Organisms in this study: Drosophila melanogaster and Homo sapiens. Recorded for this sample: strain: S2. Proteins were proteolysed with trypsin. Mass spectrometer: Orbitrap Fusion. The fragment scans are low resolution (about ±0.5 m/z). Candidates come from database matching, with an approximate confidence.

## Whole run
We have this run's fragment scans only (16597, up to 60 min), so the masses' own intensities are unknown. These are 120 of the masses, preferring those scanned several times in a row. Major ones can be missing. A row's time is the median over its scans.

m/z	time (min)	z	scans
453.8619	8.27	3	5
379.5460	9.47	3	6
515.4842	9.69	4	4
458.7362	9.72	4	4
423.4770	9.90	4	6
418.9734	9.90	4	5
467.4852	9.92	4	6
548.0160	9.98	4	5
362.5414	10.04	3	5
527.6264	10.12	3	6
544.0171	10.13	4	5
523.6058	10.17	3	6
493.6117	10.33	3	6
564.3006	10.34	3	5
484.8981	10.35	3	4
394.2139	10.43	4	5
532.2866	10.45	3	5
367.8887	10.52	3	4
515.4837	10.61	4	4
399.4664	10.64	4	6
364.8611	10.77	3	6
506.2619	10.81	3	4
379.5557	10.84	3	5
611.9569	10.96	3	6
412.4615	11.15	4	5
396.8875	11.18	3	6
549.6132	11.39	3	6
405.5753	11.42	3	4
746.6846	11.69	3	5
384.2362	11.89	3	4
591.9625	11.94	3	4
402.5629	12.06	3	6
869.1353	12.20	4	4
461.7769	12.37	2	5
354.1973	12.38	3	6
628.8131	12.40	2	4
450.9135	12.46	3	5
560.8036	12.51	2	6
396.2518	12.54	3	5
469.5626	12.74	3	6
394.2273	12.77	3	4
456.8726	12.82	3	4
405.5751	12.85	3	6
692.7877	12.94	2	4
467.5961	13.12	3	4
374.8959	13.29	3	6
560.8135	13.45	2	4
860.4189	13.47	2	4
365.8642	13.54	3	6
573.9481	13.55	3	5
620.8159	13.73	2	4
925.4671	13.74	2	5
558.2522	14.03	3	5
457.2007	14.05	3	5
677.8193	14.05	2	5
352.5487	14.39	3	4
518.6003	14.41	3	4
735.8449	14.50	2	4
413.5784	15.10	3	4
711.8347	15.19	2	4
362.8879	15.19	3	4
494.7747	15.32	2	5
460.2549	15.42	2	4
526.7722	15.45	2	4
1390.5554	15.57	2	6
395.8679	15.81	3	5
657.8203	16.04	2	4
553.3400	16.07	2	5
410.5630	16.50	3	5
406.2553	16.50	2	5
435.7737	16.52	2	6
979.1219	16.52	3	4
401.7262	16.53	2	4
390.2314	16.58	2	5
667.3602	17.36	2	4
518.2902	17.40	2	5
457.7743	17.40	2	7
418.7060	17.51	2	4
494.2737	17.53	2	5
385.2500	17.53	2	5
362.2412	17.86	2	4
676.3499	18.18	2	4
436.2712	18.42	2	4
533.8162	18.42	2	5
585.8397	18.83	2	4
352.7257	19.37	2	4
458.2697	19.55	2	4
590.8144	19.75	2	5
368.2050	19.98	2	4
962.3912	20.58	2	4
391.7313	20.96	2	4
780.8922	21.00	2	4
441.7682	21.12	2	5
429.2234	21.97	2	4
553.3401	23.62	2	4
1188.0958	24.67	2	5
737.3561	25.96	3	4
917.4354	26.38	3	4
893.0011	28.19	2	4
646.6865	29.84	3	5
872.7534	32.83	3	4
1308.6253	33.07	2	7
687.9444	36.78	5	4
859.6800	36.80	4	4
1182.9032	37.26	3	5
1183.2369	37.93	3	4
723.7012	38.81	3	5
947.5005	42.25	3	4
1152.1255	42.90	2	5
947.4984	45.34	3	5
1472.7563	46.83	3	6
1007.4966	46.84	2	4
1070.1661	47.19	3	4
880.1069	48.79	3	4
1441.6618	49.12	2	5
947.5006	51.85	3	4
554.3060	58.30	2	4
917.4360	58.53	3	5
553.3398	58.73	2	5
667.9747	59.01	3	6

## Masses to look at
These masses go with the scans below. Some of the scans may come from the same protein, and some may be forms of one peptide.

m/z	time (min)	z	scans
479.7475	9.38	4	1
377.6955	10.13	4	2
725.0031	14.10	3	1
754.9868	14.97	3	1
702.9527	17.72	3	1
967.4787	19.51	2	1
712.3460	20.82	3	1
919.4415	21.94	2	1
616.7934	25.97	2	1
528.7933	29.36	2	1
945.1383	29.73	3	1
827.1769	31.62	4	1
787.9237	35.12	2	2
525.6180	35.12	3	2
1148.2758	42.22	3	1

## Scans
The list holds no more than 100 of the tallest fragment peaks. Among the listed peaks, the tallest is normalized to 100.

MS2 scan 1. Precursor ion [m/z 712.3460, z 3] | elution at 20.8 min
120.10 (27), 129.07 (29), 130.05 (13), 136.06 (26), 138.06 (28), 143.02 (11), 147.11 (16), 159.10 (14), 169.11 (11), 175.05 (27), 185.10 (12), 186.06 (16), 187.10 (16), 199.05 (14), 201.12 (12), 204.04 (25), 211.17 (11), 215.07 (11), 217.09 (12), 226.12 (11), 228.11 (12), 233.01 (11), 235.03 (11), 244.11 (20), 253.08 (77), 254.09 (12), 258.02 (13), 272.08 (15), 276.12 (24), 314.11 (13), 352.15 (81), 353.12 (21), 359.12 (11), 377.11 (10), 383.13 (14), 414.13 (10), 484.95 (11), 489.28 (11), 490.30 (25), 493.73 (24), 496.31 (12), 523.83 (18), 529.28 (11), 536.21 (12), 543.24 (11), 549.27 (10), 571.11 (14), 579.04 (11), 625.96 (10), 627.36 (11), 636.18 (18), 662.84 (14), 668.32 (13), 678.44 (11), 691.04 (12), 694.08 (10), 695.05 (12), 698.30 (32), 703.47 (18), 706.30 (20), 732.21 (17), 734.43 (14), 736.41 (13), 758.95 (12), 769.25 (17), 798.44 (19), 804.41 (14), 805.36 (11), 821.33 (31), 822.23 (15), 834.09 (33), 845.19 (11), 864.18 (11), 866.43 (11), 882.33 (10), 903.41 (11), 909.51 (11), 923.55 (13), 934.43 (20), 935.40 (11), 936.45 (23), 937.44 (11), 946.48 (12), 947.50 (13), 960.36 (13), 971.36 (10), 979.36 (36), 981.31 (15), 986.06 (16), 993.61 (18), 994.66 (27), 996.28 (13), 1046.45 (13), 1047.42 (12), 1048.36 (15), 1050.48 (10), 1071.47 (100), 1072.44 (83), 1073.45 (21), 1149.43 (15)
Proposed peptide: C[Carbamidomethyl]ESNMHVQVAPLAPVEEPK (prob. 99%)
Source protein: Protein ref(2)P (ref(2)P, P14199)
Annotated peaks: 129.07 [y1-H2O]; 147.11 [y1]; 226.12 [y2-H2O]; 244.11 [y2]; 377.11 [b3]; 490.30 [y9++]; 493.73 [b8++]; 579.04 [b10++]; 627.36 [b11++]; 698.30 [y6]; 769.25 [y7]; 882.33 [y8 or b16++]; 923.55 [y17++]; 946.48 [b17++]; 979.36 [y9]; 1050.48 [y10]

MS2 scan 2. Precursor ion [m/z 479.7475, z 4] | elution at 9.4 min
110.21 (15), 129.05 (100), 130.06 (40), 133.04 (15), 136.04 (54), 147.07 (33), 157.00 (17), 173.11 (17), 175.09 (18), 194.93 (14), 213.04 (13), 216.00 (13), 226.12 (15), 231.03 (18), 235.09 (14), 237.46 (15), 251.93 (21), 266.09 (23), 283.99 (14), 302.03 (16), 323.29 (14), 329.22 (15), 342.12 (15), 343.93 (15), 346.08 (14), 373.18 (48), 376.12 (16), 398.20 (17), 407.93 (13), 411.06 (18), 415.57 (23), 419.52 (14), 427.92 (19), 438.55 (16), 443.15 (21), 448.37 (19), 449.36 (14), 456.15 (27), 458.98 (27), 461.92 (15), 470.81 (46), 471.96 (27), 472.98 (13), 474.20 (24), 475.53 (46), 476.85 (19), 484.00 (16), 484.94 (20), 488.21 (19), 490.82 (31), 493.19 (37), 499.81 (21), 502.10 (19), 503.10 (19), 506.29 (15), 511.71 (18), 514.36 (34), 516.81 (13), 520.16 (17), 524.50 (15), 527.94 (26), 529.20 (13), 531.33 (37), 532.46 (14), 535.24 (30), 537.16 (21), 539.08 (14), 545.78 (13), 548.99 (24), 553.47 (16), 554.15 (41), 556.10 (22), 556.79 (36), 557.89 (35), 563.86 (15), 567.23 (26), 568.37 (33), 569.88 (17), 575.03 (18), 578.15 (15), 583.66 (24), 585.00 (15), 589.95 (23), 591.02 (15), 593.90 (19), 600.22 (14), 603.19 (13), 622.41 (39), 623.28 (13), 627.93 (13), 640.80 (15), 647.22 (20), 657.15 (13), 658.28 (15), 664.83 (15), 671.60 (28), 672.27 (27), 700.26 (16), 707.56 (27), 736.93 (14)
Proposed peptide: no reliable match

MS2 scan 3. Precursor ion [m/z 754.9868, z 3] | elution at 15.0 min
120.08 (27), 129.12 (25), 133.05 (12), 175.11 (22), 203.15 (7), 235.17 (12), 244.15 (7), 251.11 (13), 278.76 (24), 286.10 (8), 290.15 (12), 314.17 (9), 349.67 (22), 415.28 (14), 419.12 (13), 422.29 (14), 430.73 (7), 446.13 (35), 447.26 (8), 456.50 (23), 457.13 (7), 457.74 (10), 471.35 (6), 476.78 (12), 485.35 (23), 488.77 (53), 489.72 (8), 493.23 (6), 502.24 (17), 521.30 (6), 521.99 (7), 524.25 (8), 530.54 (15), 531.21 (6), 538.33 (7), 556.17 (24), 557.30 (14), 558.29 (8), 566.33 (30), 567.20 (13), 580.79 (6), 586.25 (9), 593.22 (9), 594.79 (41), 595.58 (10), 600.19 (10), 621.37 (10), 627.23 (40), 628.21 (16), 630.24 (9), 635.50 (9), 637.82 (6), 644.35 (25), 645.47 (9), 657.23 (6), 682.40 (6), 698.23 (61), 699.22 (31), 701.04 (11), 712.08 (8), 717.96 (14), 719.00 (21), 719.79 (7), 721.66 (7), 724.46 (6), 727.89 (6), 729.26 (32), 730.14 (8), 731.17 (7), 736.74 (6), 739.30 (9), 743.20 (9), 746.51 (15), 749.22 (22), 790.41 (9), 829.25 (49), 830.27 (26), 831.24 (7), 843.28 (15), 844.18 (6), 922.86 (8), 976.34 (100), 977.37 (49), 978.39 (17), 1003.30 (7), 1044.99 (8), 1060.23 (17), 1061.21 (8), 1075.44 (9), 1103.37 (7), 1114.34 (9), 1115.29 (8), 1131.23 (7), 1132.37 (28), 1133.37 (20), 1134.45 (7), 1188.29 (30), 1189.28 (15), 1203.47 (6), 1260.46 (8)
Proposed peptide: REC[Carbamidomethyl]PGENC[Carbamidomethyl]GAGVFMAAHEDR (prob. 99%)
Source protein: Ubiquitin-ribosomal protein eS31 fusion protein (RpS27A, P15357)
Annotated peaks: 120.08 [Imm-F]; 129.12 [a1]; 175.11 [y1]; 278.76 [y4++]; 286.10 [b2]; 290.15 [y2]; 314.17 [y5++]; 349.67 [y6++]; 419.12 [y3]; 422.29 [b7++]; 446.13 [b3]; 447.26 [b3 isotope]; 488.77 [y8++]; 502.24 [b8++]; 530.54 [b9++]; 556.17 [y4]; 566.33 [b10++]; 594.79 [b11++]; 600.19 [b5]; 627.23 [y5]; 628.21 [y5 isotope]; 644.35 [b12++]; 698.23 [y6]; 699.22 [y6 isotope]; 717.96 [b13++]; 729.26 [b6]; 730.14 [b6 isotope]; 749.22 [p-H2O+++]; 829.25 [y7]; 830.27 [y7 isotope]; 843.28 [b7]; 844.18 [b7 isotope]; 922.86 [b17++]; 976.34 [y8]; 977.37 [y8 isotope]; 1003.30 [b8]; 1060.23 [b9]; 1061.21 [b9 isotope]; 1075.44 [y9]; 1131.23 [b10]; 1132.37 [y10]; 1133.37 [y10 isotope]; 1188.29 [b11]; 1189.28 [b11 isotope]; 1203.47 [y11]; 1260.46 [y12]

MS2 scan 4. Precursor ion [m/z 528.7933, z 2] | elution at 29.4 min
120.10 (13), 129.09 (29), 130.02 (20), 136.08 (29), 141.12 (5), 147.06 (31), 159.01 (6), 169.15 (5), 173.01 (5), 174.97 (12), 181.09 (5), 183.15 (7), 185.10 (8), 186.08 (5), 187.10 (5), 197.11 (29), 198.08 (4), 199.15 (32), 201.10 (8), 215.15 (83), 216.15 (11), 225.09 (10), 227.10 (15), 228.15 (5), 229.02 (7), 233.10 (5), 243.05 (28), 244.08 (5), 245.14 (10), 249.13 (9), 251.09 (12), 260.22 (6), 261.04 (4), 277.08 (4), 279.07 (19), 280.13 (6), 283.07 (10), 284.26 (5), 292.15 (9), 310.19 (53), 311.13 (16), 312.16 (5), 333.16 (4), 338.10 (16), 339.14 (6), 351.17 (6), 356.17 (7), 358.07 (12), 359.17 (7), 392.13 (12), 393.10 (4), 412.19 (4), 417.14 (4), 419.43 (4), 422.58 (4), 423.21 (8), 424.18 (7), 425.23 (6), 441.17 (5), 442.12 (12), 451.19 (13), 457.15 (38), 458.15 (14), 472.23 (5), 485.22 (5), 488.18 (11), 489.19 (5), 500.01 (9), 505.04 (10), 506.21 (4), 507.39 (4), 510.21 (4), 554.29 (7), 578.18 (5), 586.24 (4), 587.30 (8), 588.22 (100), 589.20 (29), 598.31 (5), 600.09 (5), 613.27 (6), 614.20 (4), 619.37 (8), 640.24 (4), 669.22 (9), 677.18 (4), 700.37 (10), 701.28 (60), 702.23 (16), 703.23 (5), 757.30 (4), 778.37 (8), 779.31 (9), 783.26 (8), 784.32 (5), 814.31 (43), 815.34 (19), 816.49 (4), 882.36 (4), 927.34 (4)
Proposed peptide: ELLIMFYK (prob. 99%)
Source protein: Protein argonaute-1 (AGO1, Q32KD4)
Annotated peaks: 120.10 [Imm-F]; 129.09 [y1-H2O]; 136.08 [Imm-Y]; 147.06 [y1]; 215.15 [a2]; 225.09 [b2-H2O]; 243.05 [b2]; 292.15 [y2-H2O]; 310.19 [y2]; 338.10 [b3-H2O]; 356.17 [b3]; 451.19 [b4-H2O]; 457.15 [y3]; 458.15 [y3 isotope]; 588.22 [y4]; 589.20 [y4 isotope]; 701.28 [y5]; 702.23 [y5 isotope]; 814.31 [y6]; 815.34 [y6 isotope]; 882.36 [a7]

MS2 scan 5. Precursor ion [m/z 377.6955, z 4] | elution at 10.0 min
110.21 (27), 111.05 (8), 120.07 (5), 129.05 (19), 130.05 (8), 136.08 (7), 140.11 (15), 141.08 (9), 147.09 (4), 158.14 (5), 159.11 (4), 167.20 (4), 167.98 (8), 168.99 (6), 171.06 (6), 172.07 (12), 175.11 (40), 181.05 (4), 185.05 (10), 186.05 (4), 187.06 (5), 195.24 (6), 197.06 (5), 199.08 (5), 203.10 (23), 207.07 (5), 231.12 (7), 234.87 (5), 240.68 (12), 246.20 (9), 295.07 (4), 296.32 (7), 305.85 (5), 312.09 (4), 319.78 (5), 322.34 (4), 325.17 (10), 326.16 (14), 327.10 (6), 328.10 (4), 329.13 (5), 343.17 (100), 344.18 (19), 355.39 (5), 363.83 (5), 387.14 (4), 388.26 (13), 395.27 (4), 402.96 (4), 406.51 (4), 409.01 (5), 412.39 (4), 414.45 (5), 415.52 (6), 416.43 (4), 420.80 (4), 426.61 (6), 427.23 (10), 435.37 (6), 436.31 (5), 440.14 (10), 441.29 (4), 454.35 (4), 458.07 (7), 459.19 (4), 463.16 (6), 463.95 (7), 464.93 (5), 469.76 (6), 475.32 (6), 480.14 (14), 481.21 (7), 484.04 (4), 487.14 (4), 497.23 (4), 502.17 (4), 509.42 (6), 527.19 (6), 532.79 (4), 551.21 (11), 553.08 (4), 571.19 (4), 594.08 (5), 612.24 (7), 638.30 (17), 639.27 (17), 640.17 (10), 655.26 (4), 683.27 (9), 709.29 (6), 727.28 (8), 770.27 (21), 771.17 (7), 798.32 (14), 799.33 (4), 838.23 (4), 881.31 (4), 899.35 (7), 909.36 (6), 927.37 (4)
Proposed peptide: TEDGRPTLSAHPAR (prob. 99%)
Source protein: H/ACA ribonucleoprotein complex subunit 3 (Nop10, Q9V5P6)
Annotated peaks: 172.07 [y3++]; 175.11 [y1]; 203.10 [a2]; 231.12 [b2]; 240.68 [y4++]; 246.20 [y2]; 325.17 [y3-H2O]; 326.16 [y3-NH3]; 343.17 [y3]; 388.26 [y11+++]; 480.14 [y4]; 551.21 [y5]; 638.30 [y6]; 639.27 [y12++ or b6-NH3]

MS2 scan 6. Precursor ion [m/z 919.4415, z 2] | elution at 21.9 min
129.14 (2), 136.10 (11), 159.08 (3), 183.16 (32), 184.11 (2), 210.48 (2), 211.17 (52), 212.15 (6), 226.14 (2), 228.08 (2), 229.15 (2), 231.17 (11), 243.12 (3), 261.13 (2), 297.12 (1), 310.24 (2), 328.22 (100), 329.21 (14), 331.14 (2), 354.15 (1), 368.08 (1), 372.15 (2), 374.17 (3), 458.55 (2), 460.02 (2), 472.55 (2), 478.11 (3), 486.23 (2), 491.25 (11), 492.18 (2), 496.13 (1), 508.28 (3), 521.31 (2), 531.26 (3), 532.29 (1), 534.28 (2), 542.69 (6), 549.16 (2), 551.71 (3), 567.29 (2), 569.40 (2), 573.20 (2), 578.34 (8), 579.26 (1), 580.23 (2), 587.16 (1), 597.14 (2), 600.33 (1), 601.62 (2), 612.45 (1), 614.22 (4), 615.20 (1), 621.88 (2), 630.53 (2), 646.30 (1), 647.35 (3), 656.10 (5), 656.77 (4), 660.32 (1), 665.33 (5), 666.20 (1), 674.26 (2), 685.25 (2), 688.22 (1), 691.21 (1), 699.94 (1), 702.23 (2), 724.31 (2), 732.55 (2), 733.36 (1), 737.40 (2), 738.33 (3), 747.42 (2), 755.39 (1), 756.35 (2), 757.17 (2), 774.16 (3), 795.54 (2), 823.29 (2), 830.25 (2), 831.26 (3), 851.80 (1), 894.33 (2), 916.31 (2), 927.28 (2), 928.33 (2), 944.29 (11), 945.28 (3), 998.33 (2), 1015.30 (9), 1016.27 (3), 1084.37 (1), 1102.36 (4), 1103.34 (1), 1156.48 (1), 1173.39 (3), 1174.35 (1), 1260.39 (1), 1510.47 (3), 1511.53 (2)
Proposed peptide: NKENQC[Carbamidomethyl]GIASASSYPLV (prob. 99%)
Source protein: Cathepsin L1 (CtsL1, Q95029)
Annotated peaks: 136.10 [Imm-Y]; 231.17 [y2]; 243.12 [b2]; 310.24 [y3-H2O]; 328.22 [y3]; 372.15 [b3]; 491.25 [y4]; 492.18 [y4 isotope]; 578.34 [y5]; 579.26 [y5 isotope]; 614.22 [b5]; 615.20 [b5 isotope]; 647.35 [y6-H2O]; 665.33 [y6]; 666.20 [y6 isotope]; 774.16 [b6]; 831.26 [b7]; 916.31 [a8]; 927.28 [b8-NH3]; 928.33 [b8-NH3 isotope]; 944.29 [b8]; 945.28 [b8 isotope]; 998.33 [b9-NH3]; 1015.30 [b9]; 1016.27 [b9 isotope]; 1102.36 [b10]; 1103.34 [b10 isotope]; 1173.39 [b11]; 1174.35 [b11 isotope]; 1510.47 [b14]; 1511.53 [b14 isotope]

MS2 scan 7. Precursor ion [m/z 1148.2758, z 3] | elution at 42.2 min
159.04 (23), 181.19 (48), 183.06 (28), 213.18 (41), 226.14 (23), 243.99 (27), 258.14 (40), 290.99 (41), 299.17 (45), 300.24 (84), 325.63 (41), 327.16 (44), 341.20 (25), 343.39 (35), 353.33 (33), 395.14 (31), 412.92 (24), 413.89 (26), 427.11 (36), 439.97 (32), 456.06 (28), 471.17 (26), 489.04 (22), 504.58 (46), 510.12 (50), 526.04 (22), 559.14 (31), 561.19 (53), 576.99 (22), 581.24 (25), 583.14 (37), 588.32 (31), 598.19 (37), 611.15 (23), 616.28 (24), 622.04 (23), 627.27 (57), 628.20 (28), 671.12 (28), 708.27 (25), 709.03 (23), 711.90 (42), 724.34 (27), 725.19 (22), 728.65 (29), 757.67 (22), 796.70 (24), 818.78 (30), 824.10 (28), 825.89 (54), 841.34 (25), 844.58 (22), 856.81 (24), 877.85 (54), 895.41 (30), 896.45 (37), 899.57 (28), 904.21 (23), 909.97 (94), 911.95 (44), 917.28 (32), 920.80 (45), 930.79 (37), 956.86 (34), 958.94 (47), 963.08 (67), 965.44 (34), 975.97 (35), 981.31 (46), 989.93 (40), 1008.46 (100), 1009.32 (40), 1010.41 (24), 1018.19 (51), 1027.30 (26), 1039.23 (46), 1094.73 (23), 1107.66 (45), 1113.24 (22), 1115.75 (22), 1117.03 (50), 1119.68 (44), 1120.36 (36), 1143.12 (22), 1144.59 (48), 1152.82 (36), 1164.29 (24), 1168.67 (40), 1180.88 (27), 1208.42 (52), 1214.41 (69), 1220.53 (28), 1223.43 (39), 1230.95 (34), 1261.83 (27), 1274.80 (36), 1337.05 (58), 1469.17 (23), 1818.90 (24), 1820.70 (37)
Proposed peptide: LVAGVQEWDPLTDTVPIDSWVLPWHAILGSK (prob. 90%)
Source protein: Septin-interacting protein 1 (sip1, Q9Y103)
Annotated peaks: 159.04 [Imm-W]; 213.18 [b2]; 290.99 [y3]; 341.20 [b4]; 588.32 [y6]; 611.15 [y11++]; 909.97 [y16++]; 975.97 [b18++]; 1008.46 [y9]; 1009.32 [y9 isotope]; 1152.82 [b21-H2O++]; 1220.53 [y11]; 1223.43 [y22++]; 1818.90 [y16]

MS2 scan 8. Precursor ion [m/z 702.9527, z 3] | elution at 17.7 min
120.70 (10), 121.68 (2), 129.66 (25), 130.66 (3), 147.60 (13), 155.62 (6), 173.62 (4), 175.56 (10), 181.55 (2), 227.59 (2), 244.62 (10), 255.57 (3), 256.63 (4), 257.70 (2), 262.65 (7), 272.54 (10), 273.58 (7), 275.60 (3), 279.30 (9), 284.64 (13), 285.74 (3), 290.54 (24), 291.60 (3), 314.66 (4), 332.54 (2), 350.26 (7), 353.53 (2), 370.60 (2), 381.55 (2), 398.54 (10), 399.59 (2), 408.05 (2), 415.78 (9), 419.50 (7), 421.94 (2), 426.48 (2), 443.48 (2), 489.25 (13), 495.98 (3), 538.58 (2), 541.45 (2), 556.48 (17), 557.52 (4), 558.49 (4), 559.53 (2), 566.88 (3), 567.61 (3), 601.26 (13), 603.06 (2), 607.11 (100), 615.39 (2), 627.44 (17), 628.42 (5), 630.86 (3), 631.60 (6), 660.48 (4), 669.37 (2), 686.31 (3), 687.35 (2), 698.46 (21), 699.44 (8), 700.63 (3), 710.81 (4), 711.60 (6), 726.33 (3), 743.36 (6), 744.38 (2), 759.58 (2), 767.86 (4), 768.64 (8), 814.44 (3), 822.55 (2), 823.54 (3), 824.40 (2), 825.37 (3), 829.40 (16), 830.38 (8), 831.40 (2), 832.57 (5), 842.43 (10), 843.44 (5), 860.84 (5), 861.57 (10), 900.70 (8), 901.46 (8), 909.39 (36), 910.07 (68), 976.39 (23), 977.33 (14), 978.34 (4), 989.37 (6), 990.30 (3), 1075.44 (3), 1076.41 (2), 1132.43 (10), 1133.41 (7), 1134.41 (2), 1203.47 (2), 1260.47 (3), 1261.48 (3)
Against scan 3, this peptide measures about 156.10 Da lighter. Recurring here: scan 3's y1, y3, y4, y5, y6, y8 and y10.
Proposed peptide: EC[Carbamidomethyl]PGENC[Carbamidomethyl]GAGVFMAAHEDR (prob. 99%)
Source protein: Ubiquitin-ribosomal protein eS31 fusion protein (RpS27A, P15357)
Annotated peaks: 175.56 [y1]; 419.50 [y3]; 556.48 [y4]; 557.52 [y4 isotope]; 627.44 [y5]; 628.42 [y5 isotope]; 669.37 [b6-H2O]; 698.46 [y6]; 699.44 [y6 isotope]; 829.40 [y7 or b7-H2O]; 832.57 [y15++]; 909.39 [y17++ or b17++]; 976.39 [y8]; 977.33 [y8 isotope]; 1132.43 [y10]; 1133.41 [y10 isotope]

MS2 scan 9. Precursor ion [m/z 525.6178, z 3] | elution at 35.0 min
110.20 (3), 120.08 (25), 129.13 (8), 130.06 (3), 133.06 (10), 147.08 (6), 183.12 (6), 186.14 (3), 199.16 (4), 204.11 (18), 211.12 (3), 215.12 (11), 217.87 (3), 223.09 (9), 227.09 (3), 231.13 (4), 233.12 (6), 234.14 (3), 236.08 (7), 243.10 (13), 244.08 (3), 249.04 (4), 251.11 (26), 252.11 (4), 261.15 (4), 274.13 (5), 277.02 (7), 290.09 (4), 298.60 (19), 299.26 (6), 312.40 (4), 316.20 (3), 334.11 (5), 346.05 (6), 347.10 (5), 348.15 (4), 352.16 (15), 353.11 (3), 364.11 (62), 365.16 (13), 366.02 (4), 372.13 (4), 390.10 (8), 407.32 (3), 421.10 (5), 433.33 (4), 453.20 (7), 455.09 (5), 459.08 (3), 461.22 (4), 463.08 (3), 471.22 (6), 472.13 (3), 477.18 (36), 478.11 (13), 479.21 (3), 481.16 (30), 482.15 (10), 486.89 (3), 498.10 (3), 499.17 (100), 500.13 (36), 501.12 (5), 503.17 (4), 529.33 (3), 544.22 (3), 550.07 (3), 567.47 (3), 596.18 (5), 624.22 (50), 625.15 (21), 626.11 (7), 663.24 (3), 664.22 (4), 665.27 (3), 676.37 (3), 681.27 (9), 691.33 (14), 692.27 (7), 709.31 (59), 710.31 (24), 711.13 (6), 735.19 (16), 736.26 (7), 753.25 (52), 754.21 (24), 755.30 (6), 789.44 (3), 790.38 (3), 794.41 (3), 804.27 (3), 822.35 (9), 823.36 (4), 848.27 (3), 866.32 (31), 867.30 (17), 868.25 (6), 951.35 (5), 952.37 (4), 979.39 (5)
Proposed peptide: HLTFPLLEFLC[Carbamidomethyl]GK (prob. 99%)
Source protein: Eukaryotic translation initiation factor 3 subunit E (eIF3e, O77410)
Annotated peaks: 120.08 [Imm-F]; 147.08 [y1]; 204.11 [y2]; 223.09 [a2]; 251.11 [b2]; 298.60 [b5++]; 334.11 [b3-H2O]; 352.16 [b3]; 353.11 [b3 isotope]; 364.11 [y3]; 365.16 [y3 isotope]; 477.18 [y4]; 478.11 [y4 isotope]; 481.16 [b4-H2O or y8-H2O++]; 499.17 [b4]; 500.13 [b4 isotope]; 596.18 [b5]; 624.22 [y5]; 625.15 [y5 isotope]; 691.33 [b6-H2O]; 692.27 [b6-H2O isotope]; 709.31 [b6]; 710.31 [b6 isotope]; 753.25 [y6]; 754.21 [y6 isotope]; 822.35 [b7]; 823.36 [b7 isotope]; 866.32 [y7]; 867.30 [y7 isotope]; 979.39 [y8]

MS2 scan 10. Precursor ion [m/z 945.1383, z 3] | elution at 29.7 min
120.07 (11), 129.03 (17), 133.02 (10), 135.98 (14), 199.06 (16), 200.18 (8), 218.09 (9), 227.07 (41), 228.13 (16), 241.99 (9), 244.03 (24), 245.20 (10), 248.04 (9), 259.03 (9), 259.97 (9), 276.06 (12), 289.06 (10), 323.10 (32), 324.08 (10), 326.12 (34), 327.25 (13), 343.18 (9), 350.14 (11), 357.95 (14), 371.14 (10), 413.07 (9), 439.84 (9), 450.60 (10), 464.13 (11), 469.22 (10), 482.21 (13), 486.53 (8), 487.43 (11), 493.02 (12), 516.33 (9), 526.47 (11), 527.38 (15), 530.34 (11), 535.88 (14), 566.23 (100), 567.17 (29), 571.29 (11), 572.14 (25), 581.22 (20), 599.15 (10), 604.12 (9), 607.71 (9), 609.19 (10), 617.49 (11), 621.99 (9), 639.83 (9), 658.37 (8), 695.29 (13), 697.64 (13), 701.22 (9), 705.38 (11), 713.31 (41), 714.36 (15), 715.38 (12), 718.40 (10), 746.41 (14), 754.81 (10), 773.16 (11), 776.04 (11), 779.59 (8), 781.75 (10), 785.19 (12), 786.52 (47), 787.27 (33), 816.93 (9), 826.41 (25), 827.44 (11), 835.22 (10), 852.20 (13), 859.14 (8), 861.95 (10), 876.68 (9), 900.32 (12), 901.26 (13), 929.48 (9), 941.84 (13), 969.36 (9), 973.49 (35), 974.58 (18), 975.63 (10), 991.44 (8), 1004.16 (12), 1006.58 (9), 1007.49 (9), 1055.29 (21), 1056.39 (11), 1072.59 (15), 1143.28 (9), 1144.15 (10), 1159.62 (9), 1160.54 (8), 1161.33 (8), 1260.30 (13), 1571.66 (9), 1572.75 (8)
Proposed peptide: no confident match

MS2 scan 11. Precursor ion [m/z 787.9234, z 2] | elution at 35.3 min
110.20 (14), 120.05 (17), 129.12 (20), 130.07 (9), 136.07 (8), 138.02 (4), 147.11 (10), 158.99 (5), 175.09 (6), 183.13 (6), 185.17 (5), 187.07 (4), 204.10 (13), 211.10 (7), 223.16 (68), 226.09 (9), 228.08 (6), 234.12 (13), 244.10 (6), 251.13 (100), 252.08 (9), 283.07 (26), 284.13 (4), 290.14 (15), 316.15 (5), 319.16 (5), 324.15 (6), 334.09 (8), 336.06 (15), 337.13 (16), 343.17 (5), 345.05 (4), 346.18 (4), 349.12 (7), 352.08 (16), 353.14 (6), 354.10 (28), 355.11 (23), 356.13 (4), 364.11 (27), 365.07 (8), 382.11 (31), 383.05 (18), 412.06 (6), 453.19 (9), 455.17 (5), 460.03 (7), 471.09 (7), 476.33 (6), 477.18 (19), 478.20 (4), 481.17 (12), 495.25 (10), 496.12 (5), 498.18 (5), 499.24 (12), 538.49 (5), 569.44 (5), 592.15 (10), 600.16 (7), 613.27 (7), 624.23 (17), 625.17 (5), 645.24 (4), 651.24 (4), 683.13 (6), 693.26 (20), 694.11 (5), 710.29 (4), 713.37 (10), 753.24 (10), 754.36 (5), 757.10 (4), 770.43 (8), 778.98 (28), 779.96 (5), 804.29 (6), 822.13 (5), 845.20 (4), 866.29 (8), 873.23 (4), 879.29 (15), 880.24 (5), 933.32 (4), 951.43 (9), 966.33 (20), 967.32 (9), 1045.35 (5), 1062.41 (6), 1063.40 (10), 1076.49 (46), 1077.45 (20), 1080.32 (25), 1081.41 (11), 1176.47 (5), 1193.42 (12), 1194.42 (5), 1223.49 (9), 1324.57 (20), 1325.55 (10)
The same neutral mass as scan 9, in a different charge state and at about the same time. Recurring here: scan 9's b4, y1, y2, y3, y4, y5, y6 and y7.
Proposed peptide: HLTFPLLEFLC[Carbamidomethyl]GK (prob. 99%)
Source protein: Eukaryotic translation initiation factor 3 subunit E (eIF3e, O77410)
Annotated peaks: 120.05 [Imm-F]; 129.12 [y1-H2O]; 147.11 [y1]; 187.07 [y2-NH3]; 204.10 [y2]; 223.16 [a2]; 251.13 [b2]; 324.15 [a3]; 334.09 [b3-H2O]; 352.08 [b3]; 364.11 [y3]; 365.07 [y3 isotope]; 477.18 [y4]; 478.20 [y4 isotope]; 481.17 [b4-H2O]; 499.24 [b4]; 624.23 [y5]; 625.17 [y5 isotope]; 753.24 [y6]; 754.36 [y6 isotope]; 778.98 [p-H2O++]; 866.29 [y7]; 951.43 [b8]; 1076.49 [y9]; 1077.45 [y9 isotope]; 1223.49 [y10]; 1324.57 [y11]; 1325.55 [y11 isotope]

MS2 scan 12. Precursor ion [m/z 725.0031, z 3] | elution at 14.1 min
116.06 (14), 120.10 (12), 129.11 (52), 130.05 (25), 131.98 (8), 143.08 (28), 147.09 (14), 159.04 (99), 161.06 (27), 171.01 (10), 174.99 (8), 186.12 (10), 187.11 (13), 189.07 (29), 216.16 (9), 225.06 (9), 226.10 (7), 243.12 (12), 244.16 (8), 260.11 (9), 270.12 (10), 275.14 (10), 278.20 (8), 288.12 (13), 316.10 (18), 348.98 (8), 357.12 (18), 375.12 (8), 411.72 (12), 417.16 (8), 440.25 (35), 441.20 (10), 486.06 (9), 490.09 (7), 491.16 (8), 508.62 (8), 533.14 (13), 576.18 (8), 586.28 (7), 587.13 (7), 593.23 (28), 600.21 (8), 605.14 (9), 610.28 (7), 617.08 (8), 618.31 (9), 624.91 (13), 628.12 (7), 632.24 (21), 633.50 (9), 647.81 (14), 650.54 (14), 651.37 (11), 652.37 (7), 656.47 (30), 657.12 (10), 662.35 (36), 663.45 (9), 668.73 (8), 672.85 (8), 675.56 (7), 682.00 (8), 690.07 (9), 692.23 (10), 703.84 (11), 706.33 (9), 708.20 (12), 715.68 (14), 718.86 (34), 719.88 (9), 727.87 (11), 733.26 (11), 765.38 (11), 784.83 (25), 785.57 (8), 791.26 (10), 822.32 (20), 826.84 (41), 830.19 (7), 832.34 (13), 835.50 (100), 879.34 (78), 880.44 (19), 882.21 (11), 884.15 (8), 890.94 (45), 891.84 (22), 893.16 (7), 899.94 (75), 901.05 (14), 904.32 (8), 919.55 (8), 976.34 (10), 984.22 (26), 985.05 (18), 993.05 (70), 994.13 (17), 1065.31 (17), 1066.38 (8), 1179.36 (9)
Proposed peptide: STWETNKFNGEGGGDGGGFKK (prob. 99%)
Source protein: Nopp140, isoform E (Nopp140, M9PFZ1)
Annotated peaks: 120.10 [Imm-F]; 129.11 [y1-H2O]; 147.09 [y1]; 159.04 [Imm-W]; 161.06 [a2]; 171.01 [b2-H2O]; 189.07 [b2]; 275.14 [y2]; 357.12 [b3-H2O]; 375.12 [b3]; 411.72 [y9++]; 440.25 [y10++]; 533.14 [y12++]; 576.18 [y6-NH3]; 593.23 [y6]; 605.14 [b5]; 647.81 [b11++]; 662.35 [y19+++]; 708.20 [y7]; 727.87 [y15++]; 733.26 [b14++]; 765.38 [y8]; 784.83 [y16++]; 791.26 [b15++]; 822.32 [y9]; 835.50 [y17++]; 879.34 [y10]; 880.44 [y10 isotope]; 890.94 [y18-H2O++]; 899.94 [y18++]; 976.34 [b8-H2O]; 993.05 [y19++]

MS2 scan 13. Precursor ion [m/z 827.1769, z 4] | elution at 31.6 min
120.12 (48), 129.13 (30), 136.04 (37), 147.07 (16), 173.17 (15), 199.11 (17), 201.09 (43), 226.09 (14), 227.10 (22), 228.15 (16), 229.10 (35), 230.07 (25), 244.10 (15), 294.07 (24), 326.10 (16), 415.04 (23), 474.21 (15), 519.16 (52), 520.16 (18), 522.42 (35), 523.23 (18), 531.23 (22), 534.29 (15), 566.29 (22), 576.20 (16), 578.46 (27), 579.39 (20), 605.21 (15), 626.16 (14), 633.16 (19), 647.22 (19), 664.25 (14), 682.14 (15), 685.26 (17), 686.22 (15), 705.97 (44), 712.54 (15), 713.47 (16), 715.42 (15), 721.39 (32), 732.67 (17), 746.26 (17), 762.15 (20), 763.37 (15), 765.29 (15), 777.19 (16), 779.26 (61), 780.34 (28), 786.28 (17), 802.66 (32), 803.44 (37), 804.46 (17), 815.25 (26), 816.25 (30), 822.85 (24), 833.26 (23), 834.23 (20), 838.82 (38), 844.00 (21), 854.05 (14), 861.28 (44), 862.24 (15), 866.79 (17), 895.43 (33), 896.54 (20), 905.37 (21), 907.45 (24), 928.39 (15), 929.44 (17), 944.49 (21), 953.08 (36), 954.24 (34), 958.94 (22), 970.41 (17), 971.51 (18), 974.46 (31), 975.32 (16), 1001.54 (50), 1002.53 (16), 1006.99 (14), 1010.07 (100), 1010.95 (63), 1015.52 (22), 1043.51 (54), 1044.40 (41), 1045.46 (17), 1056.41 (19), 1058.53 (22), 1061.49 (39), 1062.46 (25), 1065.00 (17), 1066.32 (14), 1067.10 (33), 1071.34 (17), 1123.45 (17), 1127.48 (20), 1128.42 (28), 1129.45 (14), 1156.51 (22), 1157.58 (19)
Proposed peptide: VEPLHADVLSLLNDNAYNSIGYKPYPQFK (prob. 99%)
Source protein: LD38259p (Mondo, Q9VID4)
Annotated peaks: 120.12 [Imm-F]; 136.04 [Imm-Y]; 147.07 [y1]; 201.09 [a2]; 229.10 [b2]; 294.07 [y2]; 326.10 [b3]; 519.16 [y4]; 520.16 [y4 isotope]; 531.23 [b10++]; 576.20 [b5]; 647.22 [b6]; 664.25 [y5-H2O or y11++]; 682.14 [y5]; 721.39 [y12++]; 779.26 [y6]; 780.34 [y6 isotope]; 822.85 [p-H2O++++]; 838.82 [y14++]; 861.28 [b8]; 862.24 [b8 isotope]; 895.43 [y15++]; 907.45 [y7]; 953.08 [y16++]; 974.46 [b9]; 975.32 [b9 isotope]; 1010.07 [y17++]; 1043.51 [b10-H2O]; 1044.40 [b10-H2O isotope]; 1061.49 [b10]; 1062.46 [b10 isotope]; 1127.48 [y9]; 1156.51 [b11-H2O]; 1157.58 [b11-H2O isotope]

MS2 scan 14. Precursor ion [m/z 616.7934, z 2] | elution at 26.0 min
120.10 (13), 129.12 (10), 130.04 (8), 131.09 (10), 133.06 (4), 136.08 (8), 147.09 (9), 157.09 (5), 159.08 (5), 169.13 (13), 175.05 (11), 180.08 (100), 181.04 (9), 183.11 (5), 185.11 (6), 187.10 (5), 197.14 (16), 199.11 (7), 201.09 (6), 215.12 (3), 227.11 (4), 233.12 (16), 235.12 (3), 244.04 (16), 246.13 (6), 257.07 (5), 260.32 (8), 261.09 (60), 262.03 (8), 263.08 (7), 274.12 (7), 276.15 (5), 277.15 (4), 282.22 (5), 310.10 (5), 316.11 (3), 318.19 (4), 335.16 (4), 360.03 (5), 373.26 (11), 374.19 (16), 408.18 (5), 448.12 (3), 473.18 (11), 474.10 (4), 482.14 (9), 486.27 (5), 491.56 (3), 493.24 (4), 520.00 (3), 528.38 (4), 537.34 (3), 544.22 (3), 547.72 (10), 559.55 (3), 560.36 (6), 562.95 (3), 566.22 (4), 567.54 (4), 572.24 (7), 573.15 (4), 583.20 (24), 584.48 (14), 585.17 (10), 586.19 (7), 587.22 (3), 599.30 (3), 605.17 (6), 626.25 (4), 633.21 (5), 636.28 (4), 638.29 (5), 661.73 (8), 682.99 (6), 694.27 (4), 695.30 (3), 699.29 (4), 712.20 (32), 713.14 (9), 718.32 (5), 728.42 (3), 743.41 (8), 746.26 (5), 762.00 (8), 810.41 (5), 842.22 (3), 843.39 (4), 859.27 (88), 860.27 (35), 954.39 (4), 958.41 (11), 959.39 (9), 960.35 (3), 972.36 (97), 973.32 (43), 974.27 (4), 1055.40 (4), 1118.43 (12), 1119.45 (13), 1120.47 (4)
Proposed peptide: LM[Oxidation]IFETFC[Carbamidomethyl]R (prob. 99%)
Source protein: Eukaryotic translation initiation factor 3 subunit E (eIF3e, O77410)
Annotated peaks: 120.10 [Imm-F]; 157.09 [y1-H2O]; 175.05 [y1]; 233.12 [a2]; 244.04 [b2-NH3]; 261.09 [b2]; 335.16 [y2]; 374.19 [b3]; 482.14 [y3]; 493.24 [a4]; 566.22 [y4-NH3]; 583.20 [y4]; 694.27 [y5-H2O]; 712.20 [y5]; 713.14 [y5 isotope]; 859.27 [y6]; 860.27 [y6 isotope]; 954.39 [y7-H2O]; 972.36 [y7]; 973.32 [y7 isotope]; 1119.45 [y8]; 1120.47 [y8 isotope]

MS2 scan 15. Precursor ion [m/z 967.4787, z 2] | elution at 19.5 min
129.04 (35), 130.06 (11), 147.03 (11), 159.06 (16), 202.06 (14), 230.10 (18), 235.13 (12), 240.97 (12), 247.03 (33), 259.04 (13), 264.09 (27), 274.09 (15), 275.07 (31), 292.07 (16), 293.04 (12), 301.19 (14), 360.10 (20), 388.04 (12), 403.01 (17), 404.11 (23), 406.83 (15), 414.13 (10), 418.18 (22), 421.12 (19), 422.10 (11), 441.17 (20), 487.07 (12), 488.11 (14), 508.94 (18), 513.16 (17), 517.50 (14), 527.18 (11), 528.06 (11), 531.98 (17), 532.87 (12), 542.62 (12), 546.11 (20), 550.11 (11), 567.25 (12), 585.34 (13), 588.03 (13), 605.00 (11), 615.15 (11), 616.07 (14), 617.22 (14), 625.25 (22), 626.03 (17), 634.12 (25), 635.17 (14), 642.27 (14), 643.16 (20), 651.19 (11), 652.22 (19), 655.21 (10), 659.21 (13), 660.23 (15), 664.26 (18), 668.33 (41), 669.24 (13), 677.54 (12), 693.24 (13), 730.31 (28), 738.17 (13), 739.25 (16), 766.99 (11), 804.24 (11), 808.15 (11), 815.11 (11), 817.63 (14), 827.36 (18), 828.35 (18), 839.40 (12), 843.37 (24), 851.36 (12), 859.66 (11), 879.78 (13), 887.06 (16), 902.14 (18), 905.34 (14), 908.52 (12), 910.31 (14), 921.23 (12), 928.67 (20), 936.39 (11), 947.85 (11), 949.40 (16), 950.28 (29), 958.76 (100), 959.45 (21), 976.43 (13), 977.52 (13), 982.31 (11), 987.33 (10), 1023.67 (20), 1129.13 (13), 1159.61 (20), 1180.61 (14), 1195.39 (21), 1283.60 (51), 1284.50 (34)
Proposed peptide: QYEETPSQQLALQEAAK (prob. 99%)
Source protein: LD25151p (Zif, Q9VI24)
Annotated peaks: 129.04 [y1-H2O]; 147.03 [y1]; 264.09 [a2]; 274.09 [b2-H2O]; 275.07 [b2-NH3]; 292.07 [b2]; 403.01 [b3-H2O]; 404.11 [b3-NH3]; 418.18 [y4]; 421.12 [b3]; 546.11 [y5]; 550.11 [b4]; 634.12 [b5-NH3]; 642.27 [y6-NH3 or y12++]; 651.19 [b5]; 659.21 [y6]; 730.31 [y7]; 843.37 [y8]; 958.76 [p-H2O++]; 1283.60 [y12]; 1284.50 [y12 isotope]

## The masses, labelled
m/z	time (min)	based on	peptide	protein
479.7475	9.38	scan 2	unknown	-
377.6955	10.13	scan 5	TEDGRPTLSAHPAR	Nop10
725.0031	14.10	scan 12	STWETNKFNGEGGGDGGGFKK	Nopp140
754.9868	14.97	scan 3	REC[Carbamidomethyl]PGENC[Carbamidomethyl]GAGVFMAAHEDR	RpS27A
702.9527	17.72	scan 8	EC[Carbamidomethyl]PGENC[Carbamidomethyl]GAGVFMAAHEDR	RpS27A
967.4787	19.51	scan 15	QYEETPSQQLALQEAAK	Zif
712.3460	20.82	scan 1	C[Carbamidomethyl]ESNMHVQVAPLAPVEEPK	ref(2)P
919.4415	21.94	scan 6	NKENQC[Carbamidomethyl]GIASASSYPLV	CtsL1
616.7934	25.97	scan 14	LM[Oxidation]IFETFC[Carbamidomethyl]R	eIF3e
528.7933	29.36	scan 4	ELLIMFYK	AGO1
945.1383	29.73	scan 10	unknown	-
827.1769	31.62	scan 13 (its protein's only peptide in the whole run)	VEPLHADVLSLLNDNAYNSIGYKPYPQFK	Mondo (rests on one peptide)
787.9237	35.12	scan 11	HLTFPLLEFLC[Carbamidomethyl]GK	eIF3e
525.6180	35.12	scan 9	HLTFPLLEFLC[Carbamidomethyl]GK	eIF3e
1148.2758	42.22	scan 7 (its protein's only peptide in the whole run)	LVAGVQEWDPLTDTVPIDSWVLPWHAILGSK	sip1 (rests on one peptide)

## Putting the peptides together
- Scans 3 and 8: 2 peptides of Ubiquitin-ribosomal protein eS31 fusion protein (RpS27A, P15357). These scans cover residues 119-138 of its 156 residues.
- Scans 9, 11 and 14: 2 peptides of Eukaryotic translation initiation factor 3 subunit E (eIF3e, O77410). These scans cover residues 17-29 and 332-340 of its 435 residues.